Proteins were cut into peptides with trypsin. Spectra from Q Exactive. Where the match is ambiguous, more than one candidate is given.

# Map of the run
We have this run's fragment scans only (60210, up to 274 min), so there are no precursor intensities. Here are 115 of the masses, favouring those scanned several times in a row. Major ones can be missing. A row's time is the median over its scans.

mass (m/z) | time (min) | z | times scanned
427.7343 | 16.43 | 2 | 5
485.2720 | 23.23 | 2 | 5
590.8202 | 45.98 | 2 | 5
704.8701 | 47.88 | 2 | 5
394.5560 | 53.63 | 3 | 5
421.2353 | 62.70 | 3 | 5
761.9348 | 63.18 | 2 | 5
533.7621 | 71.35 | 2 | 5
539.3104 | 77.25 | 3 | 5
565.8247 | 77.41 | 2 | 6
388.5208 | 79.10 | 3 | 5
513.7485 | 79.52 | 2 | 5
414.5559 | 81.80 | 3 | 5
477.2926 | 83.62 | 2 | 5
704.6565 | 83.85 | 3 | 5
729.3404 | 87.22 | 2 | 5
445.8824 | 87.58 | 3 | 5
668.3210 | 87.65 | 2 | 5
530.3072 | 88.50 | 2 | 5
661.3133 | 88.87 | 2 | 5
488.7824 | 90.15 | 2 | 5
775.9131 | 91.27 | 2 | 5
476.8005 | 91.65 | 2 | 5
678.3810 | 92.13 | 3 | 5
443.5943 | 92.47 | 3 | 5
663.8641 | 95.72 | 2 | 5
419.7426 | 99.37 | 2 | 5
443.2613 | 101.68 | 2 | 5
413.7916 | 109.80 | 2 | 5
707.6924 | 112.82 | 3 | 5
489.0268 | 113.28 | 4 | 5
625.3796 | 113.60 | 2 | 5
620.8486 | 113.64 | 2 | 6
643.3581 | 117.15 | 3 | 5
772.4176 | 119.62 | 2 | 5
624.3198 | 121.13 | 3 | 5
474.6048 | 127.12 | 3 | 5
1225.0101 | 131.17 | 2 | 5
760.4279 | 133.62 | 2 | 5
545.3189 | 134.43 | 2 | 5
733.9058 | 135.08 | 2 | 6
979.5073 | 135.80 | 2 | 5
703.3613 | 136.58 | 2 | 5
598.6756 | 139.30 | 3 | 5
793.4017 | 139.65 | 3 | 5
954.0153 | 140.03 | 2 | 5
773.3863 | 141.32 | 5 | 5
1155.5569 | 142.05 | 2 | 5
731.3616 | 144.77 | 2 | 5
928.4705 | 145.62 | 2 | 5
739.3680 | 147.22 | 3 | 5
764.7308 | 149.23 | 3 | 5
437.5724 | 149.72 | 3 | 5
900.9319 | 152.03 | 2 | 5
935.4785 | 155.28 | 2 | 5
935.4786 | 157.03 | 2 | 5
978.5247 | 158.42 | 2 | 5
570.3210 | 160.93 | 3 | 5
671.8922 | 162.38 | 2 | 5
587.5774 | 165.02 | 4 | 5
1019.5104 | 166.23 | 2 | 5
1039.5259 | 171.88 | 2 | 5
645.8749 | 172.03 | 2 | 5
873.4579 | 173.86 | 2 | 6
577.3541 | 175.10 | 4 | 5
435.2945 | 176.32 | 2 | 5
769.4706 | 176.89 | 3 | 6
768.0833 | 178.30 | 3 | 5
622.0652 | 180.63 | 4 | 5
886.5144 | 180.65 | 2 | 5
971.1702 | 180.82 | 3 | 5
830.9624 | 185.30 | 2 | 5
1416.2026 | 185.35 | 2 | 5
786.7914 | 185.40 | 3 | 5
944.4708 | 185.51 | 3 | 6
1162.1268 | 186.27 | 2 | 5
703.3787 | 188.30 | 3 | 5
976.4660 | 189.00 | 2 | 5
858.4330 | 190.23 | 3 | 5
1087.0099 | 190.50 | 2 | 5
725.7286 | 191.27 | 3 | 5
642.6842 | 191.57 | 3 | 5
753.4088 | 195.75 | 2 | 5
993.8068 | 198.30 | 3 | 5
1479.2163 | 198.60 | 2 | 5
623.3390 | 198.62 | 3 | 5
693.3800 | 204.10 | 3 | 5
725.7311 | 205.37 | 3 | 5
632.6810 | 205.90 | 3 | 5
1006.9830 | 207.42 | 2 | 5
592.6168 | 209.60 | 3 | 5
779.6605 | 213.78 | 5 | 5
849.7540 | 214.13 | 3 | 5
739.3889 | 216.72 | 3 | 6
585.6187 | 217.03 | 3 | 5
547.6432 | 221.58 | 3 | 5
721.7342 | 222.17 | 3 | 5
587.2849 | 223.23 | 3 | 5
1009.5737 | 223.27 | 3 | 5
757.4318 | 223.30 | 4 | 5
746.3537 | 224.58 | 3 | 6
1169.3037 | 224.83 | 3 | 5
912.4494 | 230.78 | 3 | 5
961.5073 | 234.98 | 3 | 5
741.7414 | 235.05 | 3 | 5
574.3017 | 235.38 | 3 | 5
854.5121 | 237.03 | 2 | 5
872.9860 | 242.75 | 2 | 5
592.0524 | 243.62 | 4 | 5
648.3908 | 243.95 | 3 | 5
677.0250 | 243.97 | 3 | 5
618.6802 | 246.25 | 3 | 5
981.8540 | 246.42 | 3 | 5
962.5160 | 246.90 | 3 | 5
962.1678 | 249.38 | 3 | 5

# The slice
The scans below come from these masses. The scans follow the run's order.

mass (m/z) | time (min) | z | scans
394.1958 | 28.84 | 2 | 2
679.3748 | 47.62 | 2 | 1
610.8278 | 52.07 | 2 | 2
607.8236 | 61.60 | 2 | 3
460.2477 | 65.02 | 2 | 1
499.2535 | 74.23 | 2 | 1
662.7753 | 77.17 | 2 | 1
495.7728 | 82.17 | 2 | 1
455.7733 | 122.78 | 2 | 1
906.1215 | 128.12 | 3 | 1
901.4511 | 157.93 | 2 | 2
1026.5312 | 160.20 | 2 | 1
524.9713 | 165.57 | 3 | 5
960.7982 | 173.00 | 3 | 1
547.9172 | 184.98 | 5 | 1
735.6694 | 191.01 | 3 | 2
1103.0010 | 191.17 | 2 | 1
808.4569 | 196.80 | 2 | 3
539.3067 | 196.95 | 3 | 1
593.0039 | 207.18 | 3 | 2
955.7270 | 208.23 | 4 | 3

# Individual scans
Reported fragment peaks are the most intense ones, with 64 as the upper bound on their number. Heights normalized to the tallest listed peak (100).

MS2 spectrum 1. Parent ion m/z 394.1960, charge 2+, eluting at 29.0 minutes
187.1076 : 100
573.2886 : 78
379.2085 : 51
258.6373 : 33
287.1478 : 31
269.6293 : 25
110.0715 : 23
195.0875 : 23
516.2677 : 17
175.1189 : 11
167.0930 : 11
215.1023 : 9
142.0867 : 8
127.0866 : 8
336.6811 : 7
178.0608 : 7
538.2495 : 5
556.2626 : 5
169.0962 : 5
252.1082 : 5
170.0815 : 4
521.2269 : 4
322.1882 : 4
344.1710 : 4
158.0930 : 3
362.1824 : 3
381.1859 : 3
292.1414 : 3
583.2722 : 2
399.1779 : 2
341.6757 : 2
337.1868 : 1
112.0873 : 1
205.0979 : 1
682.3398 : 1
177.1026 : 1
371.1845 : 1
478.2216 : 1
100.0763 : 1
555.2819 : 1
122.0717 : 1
Proposed sequence: DVGHGFR
Posterior probability: 95%
Fragment annotation: 175.1189: y1 +R, 322.1882: y2 +F, 379.2085: y3 +G, 516.2677: y4 +H, 258.6373: y4++, 573.2886: y5 +G, 287.1478: y5++, 336.6811: y6++ +V, 215.1023: b2 +DV, 205.0979: b4++ +GH, 158.0930: y1-NH3, 362.1824: y3-NH3, 556.2626: y5-NH3, 187.1076: a2, 167.0930: internal-GH-CO, 195.0875: internal-GH, 252.1082: internal-GHG, 399.1779: internal-GHGF, 110.0715: imm H, 112.0873: imm R-NH3

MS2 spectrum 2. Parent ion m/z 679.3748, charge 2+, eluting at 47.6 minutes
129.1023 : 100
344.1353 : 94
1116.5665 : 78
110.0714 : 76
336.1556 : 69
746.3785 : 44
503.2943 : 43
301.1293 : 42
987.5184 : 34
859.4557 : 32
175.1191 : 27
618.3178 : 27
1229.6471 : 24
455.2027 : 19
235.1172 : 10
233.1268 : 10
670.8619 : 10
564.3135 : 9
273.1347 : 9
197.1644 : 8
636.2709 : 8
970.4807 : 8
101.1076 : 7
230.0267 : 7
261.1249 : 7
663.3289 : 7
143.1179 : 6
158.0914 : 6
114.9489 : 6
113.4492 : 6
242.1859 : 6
Proposed sequence: KIEQLQDTVQR
Posterior probability: 99%
Fragment annotation: 175.1191: y1 +R, 503.2943: y4 +TVQ, 618.3178: y5 +D, 746.3785: y6 +Q, 859.4557: y7 +L, 987.5184: y8 +Q, 1116.5665: y9 +E, 1229.6471: y10 +I, 242.1859: b2 +KI, 158.0914: y1-NH3, 970.4807: y8-NH3, 101.1076: a1, 670.8619: p-NH3++

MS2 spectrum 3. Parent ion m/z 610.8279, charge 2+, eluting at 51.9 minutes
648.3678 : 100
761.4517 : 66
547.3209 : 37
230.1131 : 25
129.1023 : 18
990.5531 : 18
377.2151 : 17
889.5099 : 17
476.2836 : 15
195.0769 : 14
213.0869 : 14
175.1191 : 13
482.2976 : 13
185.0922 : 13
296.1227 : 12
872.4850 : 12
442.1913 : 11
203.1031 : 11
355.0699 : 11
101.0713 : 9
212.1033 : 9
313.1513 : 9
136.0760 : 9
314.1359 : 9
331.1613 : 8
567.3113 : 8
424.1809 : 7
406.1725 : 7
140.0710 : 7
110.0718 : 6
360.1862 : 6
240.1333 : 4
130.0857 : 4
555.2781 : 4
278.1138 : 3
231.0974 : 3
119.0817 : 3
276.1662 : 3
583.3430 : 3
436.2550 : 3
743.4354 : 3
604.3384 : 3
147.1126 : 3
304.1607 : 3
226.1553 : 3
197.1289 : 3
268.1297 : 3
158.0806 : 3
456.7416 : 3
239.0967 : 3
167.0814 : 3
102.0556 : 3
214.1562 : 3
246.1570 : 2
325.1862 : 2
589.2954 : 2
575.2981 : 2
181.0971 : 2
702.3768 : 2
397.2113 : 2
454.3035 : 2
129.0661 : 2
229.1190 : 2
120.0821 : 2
Proposed sequence: ETTQLTAVTTR
Posterior probability: 99%
Fragment annotation: 175.1191: y1 +R, 276.1662: y2 +T, 377.2151: y3 +T, 476.2836: y4 +V, 547.3209: y5 +A, 648.3678: y6 +T, 761.4517: y7 +L, 889.5099: y8 +Q, 990.5531: y9 +T, 231.0974: b2 +ET, 360.1862: y3-NH3, 743.4354: y7-H2O, 872.4850: y8-NH3, 436.2550: y8-H2O++, 213.0869: b2-H2O, 314.1359: b3-H2O, 442.1913: b4-H2O, 555.2781: b5-H2O, 102.0556: a1, 203.1031: a2, 212.1033: internal-TQ-H2O, 230.1131: internal-TQ, 313.1513: internal-TTQ-H2O, 331.1613: internal-TTQ, 101.0713: imm Q

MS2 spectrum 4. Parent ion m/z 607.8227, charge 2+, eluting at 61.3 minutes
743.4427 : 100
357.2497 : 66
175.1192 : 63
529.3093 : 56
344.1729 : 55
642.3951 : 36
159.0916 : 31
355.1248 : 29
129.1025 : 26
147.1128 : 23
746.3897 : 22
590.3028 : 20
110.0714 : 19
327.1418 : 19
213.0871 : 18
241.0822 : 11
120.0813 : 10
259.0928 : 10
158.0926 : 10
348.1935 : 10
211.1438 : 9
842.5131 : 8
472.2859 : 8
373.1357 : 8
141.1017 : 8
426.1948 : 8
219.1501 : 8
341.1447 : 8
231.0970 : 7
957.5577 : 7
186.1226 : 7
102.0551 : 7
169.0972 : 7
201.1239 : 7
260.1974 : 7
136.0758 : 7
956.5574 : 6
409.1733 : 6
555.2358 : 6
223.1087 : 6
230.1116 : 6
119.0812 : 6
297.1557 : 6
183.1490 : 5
Proposed sequence: EENVTLGPTVR
Posterior probability: 99%
Fragment annotation: 175.1192: y1 +R, 472.2859: y4 +PTV, 529.3093: y5 +G, 642.3951: y6 +L, 743.4427: y7 +T, 842.5131: y8 +V, 956.5574: y9 +N, 259.0928: b2 +EE, 373.1357: b3 +N, 158.0926: y1-NH3, 241.0822: b2-H2O, 355.1248: b3-H2O, 102.0551: a1, 231.0970: a2, 201.1239: internal-VT, 957.5577: y9 isotope

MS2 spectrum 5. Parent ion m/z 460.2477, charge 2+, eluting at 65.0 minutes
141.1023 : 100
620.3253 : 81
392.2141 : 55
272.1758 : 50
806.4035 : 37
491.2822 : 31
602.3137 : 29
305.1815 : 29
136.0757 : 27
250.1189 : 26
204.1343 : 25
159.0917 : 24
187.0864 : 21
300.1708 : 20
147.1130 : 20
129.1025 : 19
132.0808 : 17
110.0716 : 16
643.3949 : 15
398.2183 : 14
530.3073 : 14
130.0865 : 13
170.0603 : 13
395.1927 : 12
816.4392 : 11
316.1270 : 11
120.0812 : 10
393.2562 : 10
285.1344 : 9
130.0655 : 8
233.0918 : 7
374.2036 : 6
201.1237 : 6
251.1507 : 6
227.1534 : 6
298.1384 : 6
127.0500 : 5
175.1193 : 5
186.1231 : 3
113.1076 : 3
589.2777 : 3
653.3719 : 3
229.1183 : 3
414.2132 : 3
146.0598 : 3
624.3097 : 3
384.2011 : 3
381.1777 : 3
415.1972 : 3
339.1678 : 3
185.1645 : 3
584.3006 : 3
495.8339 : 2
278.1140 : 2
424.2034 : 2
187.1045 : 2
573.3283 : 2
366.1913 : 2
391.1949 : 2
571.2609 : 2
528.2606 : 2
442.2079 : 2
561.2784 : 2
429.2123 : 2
Proposed sequence: no reliable match

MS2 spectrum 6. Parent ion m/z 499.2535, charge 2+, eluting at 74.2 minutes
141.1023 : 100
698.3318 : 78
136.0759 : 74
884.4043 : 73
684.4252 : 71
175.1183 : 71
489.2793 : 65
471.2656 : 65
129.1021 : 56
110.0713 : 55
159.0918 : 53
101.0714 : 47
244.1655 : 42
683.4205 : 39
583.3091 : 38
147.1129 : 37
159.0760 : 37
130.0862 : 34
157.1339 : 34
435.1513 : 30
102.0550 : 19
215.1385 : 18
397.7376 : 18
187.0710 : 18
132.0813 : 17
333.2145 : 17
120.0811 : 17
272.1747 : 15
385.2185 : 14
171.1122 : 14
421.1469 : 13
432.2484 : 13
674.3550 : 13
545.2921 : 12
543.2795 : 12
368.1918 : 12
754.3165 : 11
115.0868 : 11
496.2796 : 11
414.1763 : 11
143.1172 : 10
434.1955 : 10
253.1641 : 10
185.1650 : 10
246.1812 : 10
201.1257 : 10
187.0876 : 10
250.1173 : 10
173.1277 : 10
Proposed sequence: IWDSYSVK
Posterior probability: 99%
Fragment annotation: 147.1129: y1 +K, 246.1812: y2 +V, 333.2145: y3 +S, 496.2796: y4 +Y, 583.3091: y5 +S, 698.3318: y6 +D, 884.4043: y7 +W, 129.1021: y1-H2O, 130.0862: y1-NH3, 434.1955: y7-NH3++, 272.1747: a2, 136.0759: imm Y, 159.0918: imm W

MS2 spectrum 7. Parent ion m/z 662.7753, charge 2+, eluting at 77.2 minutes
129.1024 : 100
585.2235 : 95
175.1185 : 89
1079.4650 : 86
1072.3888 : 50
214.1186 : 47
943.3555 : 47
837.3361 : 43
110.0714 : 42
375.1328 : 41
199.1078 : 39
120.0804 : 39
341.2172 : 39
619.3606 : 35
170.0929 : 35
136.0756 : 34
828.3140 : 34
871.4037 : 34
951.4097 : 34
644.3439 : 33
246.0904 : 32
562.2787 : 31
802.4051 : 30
Proposed sequence: NMEIC(+57.02)DIC(+57.02)NR
Posterior probability: 99%
Fragment annotation: 175.1185: y1 +R, 562.2787: y4 +IC(+57.02)N, 837.3361: y6 +C(+57.02)D, 1079.4650: y8 +EI, 246.0904: b2 +NM, 375.1328: b3 +E

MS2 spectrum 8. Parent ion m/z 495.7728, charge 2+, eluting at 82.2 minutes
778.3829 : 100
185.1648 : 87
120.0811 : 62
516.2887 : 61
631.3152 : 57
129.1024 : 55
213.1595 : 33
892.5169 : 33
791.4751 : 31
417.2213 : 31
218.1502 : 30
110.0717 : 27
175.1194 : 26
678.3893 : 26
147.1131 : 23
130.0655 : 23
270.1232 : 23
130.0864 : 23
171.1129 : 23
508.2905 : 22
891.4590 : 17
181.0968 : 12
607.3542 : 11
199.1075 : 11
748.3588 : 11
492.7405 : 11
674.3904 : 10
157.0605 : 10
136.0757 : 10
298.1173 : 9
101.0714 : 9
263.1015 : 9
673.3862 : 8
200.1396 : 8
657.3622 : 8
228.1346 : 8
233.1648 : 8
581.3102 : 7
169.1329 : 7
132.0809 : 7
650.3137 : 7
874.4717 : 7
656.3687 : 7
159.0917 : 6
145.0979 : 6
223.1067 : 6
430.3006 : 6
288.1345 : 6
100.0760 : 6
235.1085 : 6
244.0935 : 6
Proposed sequence: VLFDVANGR
Posterior probability: 99%
Fragment annotation: 175.1194: y1 +R, 417.2213: y4 +ANG, 516.2887: y5 +V, 631.3152: y6 +D, 778.3829: y7 +F, 891.4590: y8 +L, 213.1595: b2 +VL, 185.1648: a2, 171.1129: internal-VA, 235.1085: internal-FD-CO, 263.1015: internal-FD, 120.0811: imm F

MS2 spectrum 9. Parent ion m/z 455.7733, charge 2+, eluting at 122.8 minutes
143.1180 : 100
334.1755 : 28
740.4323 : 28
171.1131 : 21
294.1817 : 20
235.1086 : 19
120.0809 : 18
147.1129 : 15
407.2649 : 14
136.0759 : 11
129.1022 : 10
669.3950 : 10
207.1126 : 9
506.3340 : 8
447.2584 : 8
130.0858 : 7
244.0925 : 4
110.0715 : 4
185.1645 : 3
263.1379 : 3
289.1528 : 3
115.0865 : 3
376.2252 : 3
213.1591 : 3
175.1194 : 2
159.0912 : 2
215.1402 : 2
Proposed sequence: GIAYVLFK
Posterior probability: 99%
Fragment annotation: 147.1129: y1 +K, 294.1817: y2 +F, 407.2649: y3 +L, 506.3340: y4 +V, 669.3950: y5 +Y, 740.4323: y6 +A, 171.1131: b2 +GI, 129.1022: y1-H2O, 130.0858: y1-NH3, 143.1180: a2, 447.2584: p-NH3++, 185.1645: internal-VL-CO, 207.1126: internal-AY-CO, 213.1591: internal-VL, 235.1086: internal-AY, 263.1379: internal-YV, 334.1755: internal-AYV, 376.2252: internal-YVL, 120.0809: imm F, 136.0759: imm Y

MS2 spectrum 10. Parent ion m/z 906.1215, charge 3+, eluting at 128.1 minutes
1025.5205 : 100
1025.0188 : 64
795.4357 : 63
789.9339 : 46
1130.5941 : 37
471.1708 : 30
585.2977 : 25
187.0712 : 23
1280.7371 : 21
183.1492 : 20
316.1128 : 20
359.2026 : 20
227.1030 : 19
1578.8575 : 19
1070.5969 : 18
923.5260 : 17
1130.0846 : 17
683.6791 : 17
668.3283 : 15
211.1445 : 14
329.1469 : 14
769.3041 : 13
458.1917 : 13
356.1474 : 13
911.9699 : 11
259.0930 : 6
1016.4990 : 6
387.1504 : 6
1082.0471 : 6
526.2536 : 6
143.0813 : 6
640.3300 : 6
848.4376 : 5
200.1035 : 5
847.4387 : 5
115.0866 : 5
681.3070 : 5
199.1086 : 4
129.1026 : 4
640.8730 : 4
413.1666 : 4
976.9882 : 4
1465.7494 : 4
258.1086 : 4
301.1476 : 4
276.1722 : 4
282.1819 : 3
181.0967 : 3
Proposed sequence: AAGEEPLPEEDPSNPIFKPIPEPSR
Posterior probability: 99%
Fragment annotation: 359.2026: y3 +PSR, 585.2977: y5 +PE, 795.4357: y7 +PI, 923.5260: y8 +K, 1070.5969: y9 +F, 1280.7371: y11 +PI, 640.8730: y11++, 1578.8575: y14 +PSN, 789.9339: y14++, 847.4387: y15++ +D, 911.9699: y16++ +E, 1025.0188: y18++ +PE, 1130.0846: y20++ +PL, 143.0813: b2 +AA, 200.1035: b3 +G, 329.1469: b4 +E, 458.1917: b5 +E, 668.3283: b7 +PL, 1016.4990: y18-NH3++, 115.0866: a2, 640.3300: a7, 183.1492: internal-PL-CO, 187.0712: internal-GE, 199.1086: internal-EP-CO, 211.1445: internal-PL, 227.1030: internal-EP, 258.1086: internal-AGE, 259.0930: internal-EE, 276.1722: internal-FK, 316.1128: internal-GEE, 356.1474: internal-EEP, 387.1504: internal-AGEE, 413.1666: internal-GEEP, 471.1708: internal-PEED, 681.3070: internal-PLPEED, 1025.5205: y18++ isotope, 1130.5941: y20++ isotope

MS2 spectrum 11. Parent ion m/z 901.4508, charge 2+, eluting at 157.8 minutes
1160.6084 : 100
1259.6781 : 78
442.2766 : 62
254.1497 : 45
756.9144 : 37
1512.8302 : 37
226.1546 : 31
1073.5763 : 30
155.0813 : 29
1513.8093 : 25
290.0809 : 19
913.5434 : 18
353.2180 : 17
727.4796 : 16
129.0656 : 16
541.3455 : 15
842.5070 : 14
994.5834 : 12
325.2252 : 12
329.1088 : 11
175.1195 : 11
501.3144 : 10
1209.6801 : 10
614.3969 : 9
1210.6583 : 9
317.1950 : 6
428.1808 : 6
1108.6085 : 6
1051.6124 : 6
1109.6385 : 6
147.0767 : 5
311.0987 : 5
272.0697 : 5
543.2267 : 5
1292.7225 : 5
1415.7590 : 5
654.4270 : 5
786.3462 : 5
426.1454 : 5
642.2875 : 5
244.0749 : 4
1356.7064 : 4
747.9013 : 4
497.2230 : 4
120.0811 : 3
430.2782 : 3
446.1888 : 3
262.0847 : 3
Proposed sequence: EC(+57.02)PGVVSC(+57.02)ADILALAAR
Posterior probability: 99%
Fragment annotation: 175.1195: y1 +R, 317.1950: y3 +AA, 430.2782: y4 +L, 501.3144: y5 +A, 614.3969: y6 +L, 727.4796: y7 +I, 842.5070: y8 +D, 913.5434: y9 +A, 1073.5763: y10 +C(+57.02), 1160.6084: y11 +S, 1259.6781: y12 +V, 1415.7590: y14 +GV, 1512.8302: y15 +P, 756.9144: y15++, 290.0809: b2 +EC(+57.02), 543.2267: b5 +PGV, 642.2875: b6 +V, 747.9013: y15-H2O++, 272.0697: b2-H2O, 426.1454: b4-H2O, 262.0847: a2, 155.0813: internal-PG, 254.1497: internal-PGV, 353.2180: internal-PGVV

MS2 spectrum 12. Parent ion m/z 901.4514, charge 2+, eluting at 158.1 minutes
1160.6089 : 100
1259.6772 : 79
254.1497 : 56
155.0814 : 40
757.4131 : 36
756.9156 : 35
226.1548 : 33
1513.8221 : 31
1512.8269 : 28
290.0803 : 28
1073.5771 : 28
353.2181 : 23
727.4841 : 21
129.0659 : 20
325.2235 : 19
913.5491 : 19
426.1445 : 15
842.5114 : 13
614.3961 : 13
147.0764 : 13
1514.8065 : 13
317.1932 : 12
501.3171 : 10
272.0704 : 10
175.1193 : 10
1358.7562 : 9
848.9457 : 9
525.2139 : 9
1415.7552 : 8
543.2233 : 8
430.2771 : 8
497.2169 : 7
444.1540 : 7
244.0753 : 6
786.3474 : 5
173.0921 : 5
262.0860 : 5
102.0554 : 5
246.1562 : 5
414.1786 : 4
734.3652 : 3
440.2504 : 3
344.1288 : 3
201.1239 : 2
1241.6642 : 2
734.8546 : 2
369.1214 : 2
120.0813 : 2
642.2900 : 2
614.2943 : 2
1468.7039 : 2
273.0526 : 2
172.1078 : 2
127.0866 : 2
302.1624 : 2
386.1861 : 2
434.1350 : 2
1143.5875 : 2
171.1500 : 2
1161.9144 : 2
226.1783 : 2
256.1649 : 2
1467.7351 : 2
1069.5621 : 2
The same precursor as scan 11 and at about the same time. Recurring here: that scan's y8, y9, y10, y11, y12, y14, y15 and y15++.
Proposed sequence: EC(+57.02)PGVVSC(+57.02)ADILALAAR
Posterior probability: 99%
Fragment annotation: 175.1193: y1 +R, 246.1562: y2 +A, 317.1932: y3 +A, 430.2771: y4 +L, 501.3171: y5 +A, 614.3961: y6 +L, 727.4841: y7 +I, 842.5114: y8 +D, 913.5491: y9 +A, 1073.5771: y10 +C(+57.02), 1160.6089: y11 +S, 1259.6772: y12 +V, 1358.7562: y13 +V, 1415.7552: y14 +G, 1512.8269: y15 +P, 756.9156: y15++, 290.0803: b2 +EC(+57.02), 444.1540: b4 +PG, 543.2233: b5 +V, 642.2900: b6 +V, 1143.5875: y11-NH3, 1241.6642: y12-H2O, 272.0704: b2-H2O, 369.1214: b3-H2O, 426.1445: b4-H2O, 525.2139: b5-H2O, 102.0554: a1, 262.0860: a2, 614.2943: a6, 127.0866: internal-PG-CO, 155.0814: internal-PG, 254.1497: internal-PGV, 256.1649: internal-GVV, 353.2181: internal-PGVV, 414.1786: internal-C(+57.02)PGV, 434.1350: internal-SC(+57.02)AD, 440.2504: internal-PGVVS, 757.4131: y15++ isotope, 1513.8221: y15 isotope

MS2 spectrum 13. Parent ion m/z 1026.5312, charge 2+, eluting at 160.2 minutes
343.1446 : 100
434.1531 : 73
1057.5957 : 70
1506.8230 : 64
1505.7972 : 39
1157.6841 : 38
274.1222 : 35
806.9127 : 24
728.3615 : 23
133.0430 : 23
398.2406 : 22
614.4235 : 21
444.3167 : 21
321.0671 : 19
Proposed sequence: IC(+57.02)C(+57.02)LGAGYVGGPTMAVIALK isolated at M+1
Posterior probability: 45%
Other contenders: IC(+57.02)C(+57.02)IGAGYVGGPTMAVIALK isolated at M+1 (45%)
Fragment annotation under the best match: 444.3167: y4, 614.4235: y6 +AV, 274.1222: b2 +IC(+57.02), 434.1531: b3 +C(+57.02), 133.0430: imm C(cam)

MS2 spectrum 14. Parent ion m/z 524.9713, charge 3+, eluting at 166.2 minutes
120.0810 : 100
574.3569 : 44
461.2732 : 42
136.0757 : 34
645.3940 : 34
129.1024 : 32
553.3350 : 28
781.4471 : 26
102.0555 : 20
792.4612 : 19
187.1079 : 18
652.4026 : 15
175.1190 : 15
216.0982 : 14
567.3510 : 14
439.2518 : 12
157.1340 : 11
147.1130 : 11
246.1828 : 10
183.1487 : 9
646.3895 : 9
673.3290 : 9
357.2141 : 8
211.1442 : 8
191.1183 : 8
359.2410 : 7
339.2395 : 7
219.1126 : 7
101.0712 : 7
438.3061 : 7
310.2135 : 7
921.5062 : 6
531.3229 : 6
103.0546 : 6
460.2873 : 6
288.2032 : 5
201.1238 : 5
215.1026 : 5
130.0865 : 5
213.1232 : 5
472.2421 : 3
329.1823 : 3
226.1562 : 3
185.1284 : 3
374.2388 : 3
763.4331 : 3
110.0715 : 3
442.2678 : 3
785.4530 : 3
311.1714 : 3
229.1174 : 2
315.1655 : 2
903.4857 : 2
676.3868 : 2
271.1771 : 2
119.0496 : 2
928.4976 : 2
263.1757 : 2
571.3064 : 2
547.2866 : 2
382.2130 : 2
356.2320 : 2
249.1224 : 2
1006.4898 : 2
Proposed sequence: DVKPIVEFALSQVK
Posterior probability: 99%
Fragment annotation: 147.1130: y1 +K, 246.1828: y2 +V, 374.2388: y3 +Q, 461.2732: y4 +S, 574.3569: y5 +L, 645.3940: y6 +A, 792.4612: y7 +F, 921.5062: y8 +E, 215.1026: b2 +DV, 553.3350: b5 +KPI, 652.4026: b6 +V, 781.4471: b7 +E, 129.1024: y1-H2O, 130.0865: y1-NH3, 356.2320: y3-H2O, 357.2141: y3-NH3, 763.4331: b7-H2O, 187.1079: a2, 157.1340: internal-AL-CO, 183.1487: internal-PI-CO, 185.1284: internal-AL, 191.1183: internal-FA-CO, 201.1238: internal-LS, 211.1442: internal-PI, 216.0982: internal-SQ, 219.1126: internal-FA, 226.1562: internal-KP, 229.1174: internal-VE, 310.2135: internal-PIV, 311.1714: internal-LSQ-H2O, 315.1655: internal-SQV, 329.1823: internal-LSQ, 339.2395: internal-KPI, 438.3061: internal-VKPI, 101.0712: imm Q, 102.0555: imm E, 120.0810: imm F

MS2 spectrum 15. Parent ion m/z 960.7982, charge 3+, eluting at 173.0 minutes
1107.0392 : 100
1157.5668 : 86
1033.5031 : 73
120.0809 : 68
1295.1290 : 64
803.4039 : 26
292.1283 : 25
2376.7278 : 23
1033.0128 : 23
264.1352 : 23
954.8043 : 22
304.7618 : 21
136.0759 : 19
Proposed sequence: EDDSVAVVWRNEGFDDSPVNRMTIK isolated at M+1
Posterior probability: 35%
Other contenders: something unlisted (65%)
Fragment annotation: 1033.0128: y17++, 1157.5668: b10, 120.0809: imm F

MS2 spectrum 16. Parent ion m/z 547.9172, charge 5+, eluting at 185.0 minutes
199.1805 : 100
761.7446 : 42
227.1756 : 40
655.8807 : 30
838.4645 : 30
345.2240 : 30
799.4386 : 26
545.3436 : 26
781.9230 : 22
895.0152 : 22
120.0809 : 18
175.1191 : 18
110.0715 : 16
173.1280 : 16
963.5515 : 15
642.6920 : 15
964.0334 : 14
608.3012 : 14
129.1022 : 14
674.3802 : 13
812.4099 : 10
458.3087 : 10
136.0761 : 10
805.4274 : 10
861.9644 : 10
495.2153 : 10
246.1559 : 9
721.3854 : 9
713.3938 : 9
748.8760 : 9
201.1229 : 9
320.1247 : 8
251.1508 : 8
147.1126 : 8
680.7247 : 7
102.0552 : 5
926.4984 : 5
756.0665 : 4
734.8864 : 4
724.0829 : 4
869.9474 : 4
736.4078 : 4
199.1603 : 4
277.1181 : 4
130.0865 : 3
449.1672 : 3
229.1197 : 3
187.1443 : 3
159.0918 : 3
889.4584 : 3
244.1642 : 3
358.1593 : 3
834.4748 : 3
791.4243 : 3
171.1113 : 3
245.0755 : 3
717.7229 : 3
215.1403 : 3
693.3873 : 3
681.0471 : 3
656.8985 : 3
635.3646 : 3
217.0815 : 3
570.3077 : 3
Proposed sequence: LLIIDEIHLLHDNRGPVLESIVAR
Posterior probability: 99%
Fragment annotation: 175.1191: y1 +R, 246.1559: y2 +A, 345.2240: y3 +V, 458.3087: y4 +I, 545.3436: y5 +S, 674.3802: y6 +E, 655.8807: y12++, 713.3938: y13++ +D, 781.9230: y14++ +H, 838.4645: y15++ +L, 895.0152: y16++ +L, 642.6920: y17+++ +H, 761.7446: y20+++ +DEI, 799.4386: y21+++ +I, 227.1756: b2 +LL, 199.1805: a2, 171.1113: internal-VA, 173.1280: internal-SI-CO, 201.1229: internal-SI, 217.0815: internal-ES, 229.1197: internal-ID, 245.0755: internal-DE, 251.1508: internal-IH, 358.1593: internal-IDE, 102.0552: imm E, 110.0715: imm H

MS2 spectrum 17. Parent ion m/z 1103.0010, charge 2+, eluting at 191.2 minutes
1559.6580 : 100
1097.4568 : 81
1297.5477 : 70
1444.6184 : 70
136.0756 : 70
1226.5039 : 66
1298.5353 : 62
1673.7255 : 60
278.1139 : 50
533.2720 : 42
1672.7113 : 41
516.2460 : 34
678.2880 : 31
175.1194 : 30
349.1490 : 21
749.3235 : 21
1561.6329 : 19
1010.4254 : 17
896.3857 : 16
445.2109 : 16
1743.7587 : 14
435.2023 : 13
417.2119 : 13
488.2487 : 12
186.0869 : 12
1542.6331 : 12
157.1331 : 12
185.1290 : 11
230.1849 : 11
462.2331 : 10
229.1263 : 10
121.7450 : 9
Proposed sequence: ALYNALDFAESNFANEMER
Posterior probability: 99%
Fragment annotation: 175.1194: y1 +R, 435.2023: y3 +ME, 678.2880: y5 +NE, 749.3235: y6 +A, 896.3857: y7 +F, 1010.4254: y8 +N, 1097.4568: y9 +S, 1226.5039: y10 +E, 1297.5477: y11 +A, 1444.6184: y12 +F, 1559.6580: y13 +D, 1672.7113: y14 +L, 1743.7587: y15 +A, 185.1290: b2 +AL, 462.2331: b4 +YN, 533.2720: b5 +A, 1542.6331: y13-NH3, 445.2109: b4-NH3, 516.2460: b5-NH3, 157.1331: a2, 186.0869: internal-NA, 278.1139: internal-YN, 349.1490: internal-YNA, 136.0756: imm Y, 1673.7255: y14 isotope

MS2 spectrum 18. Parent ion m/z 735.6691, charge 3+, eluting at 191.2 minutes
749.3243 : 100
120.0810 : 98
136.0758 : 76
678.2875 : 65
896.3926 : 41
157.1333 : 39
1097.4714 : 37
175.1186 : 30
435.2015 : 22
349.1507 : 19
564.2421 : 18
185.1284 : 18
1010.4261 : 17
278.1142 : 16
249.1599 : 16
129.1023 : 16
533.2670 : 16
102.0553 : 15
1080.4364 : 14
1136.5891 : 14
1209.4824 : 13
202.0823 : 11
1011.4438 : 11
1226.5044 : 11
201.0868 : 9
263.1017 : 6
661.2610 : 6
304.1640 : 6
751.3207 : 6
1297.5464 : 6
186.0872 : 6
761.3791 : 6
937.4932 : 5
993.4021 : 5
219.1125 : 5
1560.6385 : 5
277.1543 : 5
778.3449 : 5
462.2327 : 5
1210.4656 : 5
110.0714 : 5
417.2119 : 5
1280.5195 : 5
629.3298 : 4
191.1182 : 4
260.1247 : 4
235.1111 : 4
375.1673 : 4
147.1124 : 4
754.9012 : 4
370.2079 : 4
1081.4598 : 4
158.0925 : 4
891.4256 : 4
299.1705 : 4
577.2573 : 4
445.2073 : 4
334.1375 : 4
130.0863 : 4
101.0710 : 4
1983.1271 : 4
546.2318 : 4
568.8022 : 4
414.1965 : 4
Same neutral mass as scan 17, at another charge and at about the same time. The peaks in common include that scan's y3, y5, y6, y7, y8, y9, y10 and y11.
Proposed sequence: ALYNALDFAESNFANEMER
Posterior probability: 99%
Fragment annotation: 175.1186: y1 +R, 304.1640: y2 +E, 435.2015: y3 +M, 564.2421: y4 +E, 678.2875: y5 +N, 749.3243: y6 +A, 375.1673: y6++, 896.3926: y7 +F, 1010.4261: y8 +N, 1097.4714: y9 +S, 1226.5044: y10 +E, 1297.5464: y11 +A, 185.1284: b2 +AL, 462.2327: b4 +YN, 533.2670: b5 +A, 761.3791: b7 +LD, 158.0925: y1-NH3, 546.2318: y4-H2O, 661.2610: y5-NH3, 993.4021: y8-NH3, 1080.4364: y9-NH3, 1209.4824: y10-NH3, 1280.5195: y11-NH3, 445.2073: b4-NH3, 629.3298: b6-NH3, 891.4256: b8-NH3, 157.1333: a2, 186.0872: internal-NA, 191.1182: internal-FA-CO, 201.0868: internal-AE, 202.0823: internal-SN, 219.1125: internal-FA, 249.1599: internal-LY-CO, 263.1017: internal-DF, 277.1543: internal-LY, 278.1142: internal-YN, 299.1705: internal-NAL, 334.1375: internal-DFA, 349.1507: internal-YNA, 414.1965: internal-NALD, 102.0553: imm E, 120.0810: imm F, 136.0758: imm Y

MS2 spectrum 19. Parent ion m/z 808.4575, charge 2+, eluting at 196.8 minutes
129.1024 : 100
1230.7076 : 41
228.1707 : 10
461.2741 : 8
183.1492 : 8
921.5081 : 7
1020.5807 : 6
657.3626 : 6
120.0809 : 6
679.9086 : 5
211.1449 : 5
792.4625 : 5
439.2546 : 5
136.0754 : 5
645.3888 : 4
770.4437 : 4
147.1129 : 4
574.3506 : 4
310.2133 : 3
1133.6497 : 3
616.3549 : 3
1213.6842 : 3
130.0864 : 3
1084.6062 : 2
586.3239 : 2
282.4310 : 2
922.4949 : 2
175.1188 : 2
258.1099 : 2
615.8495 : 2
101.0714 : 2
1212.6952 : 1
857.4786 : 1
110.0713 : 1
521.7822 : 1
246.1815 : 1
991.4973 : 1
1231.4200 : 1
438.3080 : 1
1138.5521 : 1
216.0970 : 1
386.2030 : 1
Against scan 14, the neutral mass is about 43.01 Da heavier. The peaks in common include that scan's y1, y2, y4, y5, y6, y7 and y8. Moved by the same mass: that scan's b2 to 258.1099.
Proposed sequence: (+43.01)-DVKPIVEFALSQVK
Posterior probability: 90%
Fragment annotation: 147.1129: y1 +K, 246.1815: y2 +V, 461.2741: y4 +SQ, 574.3506: y5 +L, 645.3888: y6 +A, 792.4625: y7 +F, 921.5081: y8 +E, 1020.5807: y9 +V, 1133.6497: y10 +I, 1230.7076: y11 +P, 615.8495: y11++, 679.9086: y12++ +K, 258.1099: b2 +(+43.01)-DV, 386.2030: b3 +K, 521.7822: b9++, 129.1024: y1-H2O, 130.0864: y1-NH3, 228.1707: y2-H2O, 1212.6952: y11-H2O, 1213.6842: y11-NH3, 310.2133: internal-PIV, 438.3080: internal-VKPI, 439.2546: internal-PIVE, 586.3239: internal-PIVEF, 657.3626: internal-PIVEFA, 101.0714: imm Q, 120.0809: imm F

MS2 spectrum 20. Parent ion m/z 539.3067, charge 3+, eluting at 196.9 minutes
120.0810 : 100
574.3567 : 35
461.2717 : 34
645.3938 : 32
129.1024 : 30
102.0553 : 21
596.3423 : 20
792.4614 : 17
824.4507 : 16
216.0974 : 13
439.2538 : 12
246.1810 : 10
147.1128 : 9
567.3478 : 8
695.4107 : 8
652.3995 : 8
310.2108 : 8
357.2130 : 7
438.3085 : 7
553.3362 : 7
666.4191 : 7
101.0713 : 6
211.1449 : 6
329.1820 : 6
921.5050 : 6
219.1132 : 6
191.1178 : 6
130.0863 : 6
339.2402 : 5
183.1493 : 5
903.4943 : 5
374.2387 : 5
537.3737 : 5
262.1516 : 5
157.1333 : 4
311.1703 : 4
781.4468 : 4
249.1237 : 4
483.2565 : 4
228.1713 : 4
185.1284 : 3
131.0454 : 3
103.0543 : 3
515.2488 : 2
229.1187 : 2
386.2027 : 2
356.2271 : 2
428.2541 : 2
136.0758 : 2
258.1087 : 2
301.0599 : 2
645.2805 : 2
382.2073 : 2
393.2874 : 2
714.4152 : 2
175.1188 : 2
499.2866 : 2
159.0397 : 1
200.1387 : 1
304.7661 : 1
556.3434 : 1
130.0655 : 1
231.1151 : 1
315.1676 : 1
Same neutral mass as scan 19, in a different charge state and at about the same time. Shared peaks include that scan's b3, y1, y2, y4, y5, y6, y7 and y8.
Proposed sequence: (+43.01)-DVKPIVEFALSQVK
Posterior probability: 85%
Other contenders: something unlisted (15%)
Fragment annotation: 147.1128: y1 +K, 246.1810: y2 +V, 374.2387: y3 +Q, 461.2717: y4 +S, 574.3567: y5 +L, 645.3938: y6 +A, 792.4614: y7 +F, 921.5050: y8 +E, 159.0397: b1 +(+43.01)-D, 258.1087: b2 +V, 386.2027: b3 +K, 483.2565: b4 +P, 596.3423: b5 +I, 695.4107: b6 +V, 824.4507: b7 +E, 129.1024: y1-H2O, 130.0863: y1-NH3, 228.1713: y2-H2O, 356.2271: y3-H2O, 357.2130: y3-NH3, 556.3434: y5-H2O, 903.4943: y8-H2O, 131.0454: a1, 157.1333: internal-AL-CO, 183.1493: internal-PI-CO, 185.1284: internal-AL, 191.1178: internal-FA-CO, 211.1449: internal-PI, 216.0974: internal-SQ, 219.1132: internal-FA, 229.1187: internal-VE, 310.2108: internal-PIV, 311.1703: internal-LSQ-H2O, 315.1676: internal-SQV, 329.1820: internal-LSQ, 339.2402: internal-KPI, 438.3085: internal-VKPI, 439.2538: internal-PIVE, 101.0713: imm Q, 102.0553: imm E, 120.0810: imm F

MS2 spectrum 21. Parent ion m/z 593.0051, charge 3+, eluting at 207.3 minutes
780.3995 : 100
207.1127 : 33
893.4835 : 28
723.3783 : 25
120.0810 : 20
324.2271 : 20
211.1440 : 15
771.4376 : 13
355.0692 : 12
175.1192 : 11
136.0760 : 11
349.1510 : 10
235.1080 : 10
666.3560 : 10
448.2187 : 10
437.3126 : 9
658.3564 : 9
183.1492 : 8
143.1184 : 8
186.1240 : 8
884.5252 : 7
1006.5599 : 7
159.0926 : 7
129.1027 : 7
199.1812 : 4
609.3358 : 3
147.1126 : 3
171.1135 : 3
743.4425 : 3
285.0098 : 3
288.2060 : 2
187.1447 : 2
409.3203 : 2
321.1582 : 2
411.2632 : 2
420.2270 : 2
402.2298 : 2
Proposed sequence: SFNVPLLLLGGGGYTIR
Posterior probability: 99%
Fragment annotation: 175.1192: y1 +R, 288.2060: y2 +I, 609.3358: y5 +GYT, 666.3560: y6 +G, 723.3783: y7 +G, 780.3995: y8 +G, 893.4835: y9 +L, 1006.5599: y10 +L, 235.1080: b2 +SF, 349.1510: b3 +N, 448.2187: b4 +V, 658.3564: b6 +PL, 771.4376: b7 +L, 884.5252: b8 +L, 186.1240: y3-H2O++, 207.1127: a2, 321.1582: a3, 420.2270: a4, 743.4425: a7, 143.1184: internal-LG-CO, 171.1135: internal-LG, 183.1492: internal-PL-CO, 211.1440: internal-PL, 324.2271: internal-PLL, 437.3126: internal-PLLL, 120.0810: imm F, 136.0760: imm Y

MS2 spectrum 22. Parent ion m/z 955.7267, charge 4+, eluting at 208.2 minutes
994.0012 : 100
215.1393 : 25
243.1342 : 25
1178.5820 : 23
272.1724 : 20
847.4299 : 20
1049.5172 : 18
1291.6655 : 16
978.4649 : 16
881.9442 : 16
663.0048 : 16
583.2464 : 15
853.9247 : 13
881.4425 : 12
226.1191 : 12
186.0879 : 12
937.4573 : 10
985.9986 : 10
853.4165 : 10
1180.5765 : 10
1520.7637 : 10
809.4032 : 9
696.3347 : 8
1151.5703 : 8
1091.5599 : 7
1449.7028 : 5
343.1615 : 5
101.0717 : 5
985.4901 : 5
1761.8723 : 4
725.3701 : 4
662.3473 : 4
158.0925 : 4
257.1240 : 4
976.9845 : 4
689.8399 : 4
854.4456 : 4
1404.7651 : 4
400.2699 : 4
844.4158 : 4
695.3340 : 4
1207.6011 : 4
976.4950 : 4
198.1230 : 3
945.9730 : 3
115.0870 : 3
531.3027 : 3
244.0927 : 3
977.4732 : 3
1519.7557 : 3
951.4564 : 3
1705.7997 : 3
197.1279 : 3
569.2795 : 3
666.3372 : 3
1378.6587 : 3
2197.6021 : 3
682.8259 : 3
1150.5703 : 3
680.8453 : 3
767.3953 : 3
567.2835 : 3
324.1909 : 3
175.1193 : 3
Proposed sequence: EIVQDVTLHDLDAANAQPQGGQDILSLMGQMMKPR
Posterior probability: 99%
Fragment annotation: 175.1193: y1 +R, 272.1724: y2 +P, 400.2699: y3 +K, 531.3027: y4 +M, 662.3473: y5 +M, 847.4299: y7 +GQ, 978.4649: y8 +M, 1091.5599: y9 +L, 1178.5820: y10 +S, 1291.6655: y11 +L, 1404.7651: y12 +I, 1519.7557: y13 +D, 1761.8723: y16 +GGQ, 881.4425: y16++, 994.0012: y18++ +PQ, 663.0048: y18+++, 767.3953: y21+++ +NAQ, 243.1342: b2 +EI, 1150.5703: b10, 1378.6587: b12 +LD, 689.8399: b12++, 1449.7028: b13 +A, 725.3701: b13++, 1520.7637: b14 +A, 853.4165: b16++ +NA, 158.0925: y1-NH3, 985.4901: y18-NH3++, 324.1909: b3-H2O, 567.2835: b5-H2O, 666.3372: b6-H2O, 680.8453: b12-H2O++, 809.4032: b15-NH3++, 844.4158: b16-H2O++, 1049.5172: b20-H2O++, 215.1393: a2, 951.4564: p-NH3++++, 186.0879: internal-AN, 198.1230: internal-QP-CO, 226.1191: internal-QP, 244.0927: internal-QD, 257.1240: internal-AAN, 343.1615: internal-VQD, 583.2464: internal-PQGGQD, 101.0717: imm Q, 853.9247: b16++ isotope, 881.9442: y16++ isotope, 985.9986: y18-NH3++ isotope

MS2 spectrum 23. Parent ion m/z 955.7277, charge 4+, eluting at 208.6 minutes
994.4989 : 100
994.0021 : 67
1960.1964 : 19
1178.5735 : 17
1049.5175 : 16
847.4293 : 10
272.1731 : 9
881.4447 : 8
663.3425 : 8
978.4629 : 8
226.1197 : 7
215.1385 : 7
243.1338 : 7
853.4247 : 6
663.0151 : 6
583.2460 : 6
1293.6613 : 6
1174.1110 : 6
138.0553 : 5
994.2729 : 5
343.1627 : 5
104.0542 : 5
The same precursor as scan 22 and at about the same time. Recurring here: that scan's b2, b16++, y2, y7, y8, y10, y16++ and y18++.
Proposed sequence: EIVQDVTLHDLDAANAQPQGGQDILSLMGQMMKPR
Posterior probability: 60%
Other contenders: something unlisted (40%)
Fragment annotation: 272.1731: y2 +PR, 847.4293: y7, 978.4629: y8 +M, 1178.5735: y10 +SL, 881.4447: y16++, 994.0021: y18++ +PQ, 243.1338: b2 +EI, 853.4247: b16++, 1049.5175: b20-H2O++, 215.1385: a2, 226.1197: internal-QP, 343.1627: internal-VQD, 583.2460: internal-PQGGQD, 104.0542: imm M, 994.4989: y18++ isotope

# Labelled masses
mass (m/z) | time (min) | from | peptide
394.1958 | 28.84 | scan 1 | DVGHGFR
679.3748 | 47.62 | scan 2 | KIEQLQDTVQR
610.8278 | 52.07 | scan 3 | ETTQLTAVTTR
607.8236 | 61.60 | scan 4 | EENVTLGPTVR
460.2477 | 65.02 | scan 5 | no label
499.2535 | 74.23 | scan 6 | IWDSYSVK
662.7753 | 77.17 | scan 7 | NMEIC(+57.02)DIC(+57.02)NR
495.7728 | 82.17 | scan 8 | VLFDVANGR
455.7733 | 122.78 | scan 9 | GIAYVLFK
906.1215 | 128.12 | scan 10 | AAGEEPLPEEDPSNPIFKPIPEPSR
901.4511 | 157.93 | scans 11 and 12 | EC(+57.02)PGVVSC(+57.02)ADILALAAR
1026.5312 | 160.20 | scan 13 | IC(+57.02)C(+57.02)LGAGYVGGPTMAVIALK isolated at M+1 (I or L uncertain)
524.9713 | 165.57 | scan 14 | DVKPIVEFALSQVK
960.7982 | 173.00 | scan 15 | EDDSVAVVWRNEGFDDSPVNRMTIK isolated at M+1 (only a guess)
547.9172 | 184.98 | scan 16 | LLIIDEIHLLHDNRGPVLESIVAR
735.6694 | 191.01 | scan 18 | ALYNALDFAESNFANEMER
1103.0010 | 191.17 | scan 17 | ALYNALDFAESNFANEMER
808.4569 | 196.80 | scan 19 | (+43.01)-DVKPIVEFALSQVK
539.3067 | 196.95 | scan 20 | (+43.01)-DVKPIVEFALSQVK
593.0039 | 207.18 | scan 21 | SFNVPLLLLGGGGYTIR
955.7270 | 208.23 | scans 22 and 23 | EIVQDVTLHDLDAANAQPQGGQDILSLMGQMMKPR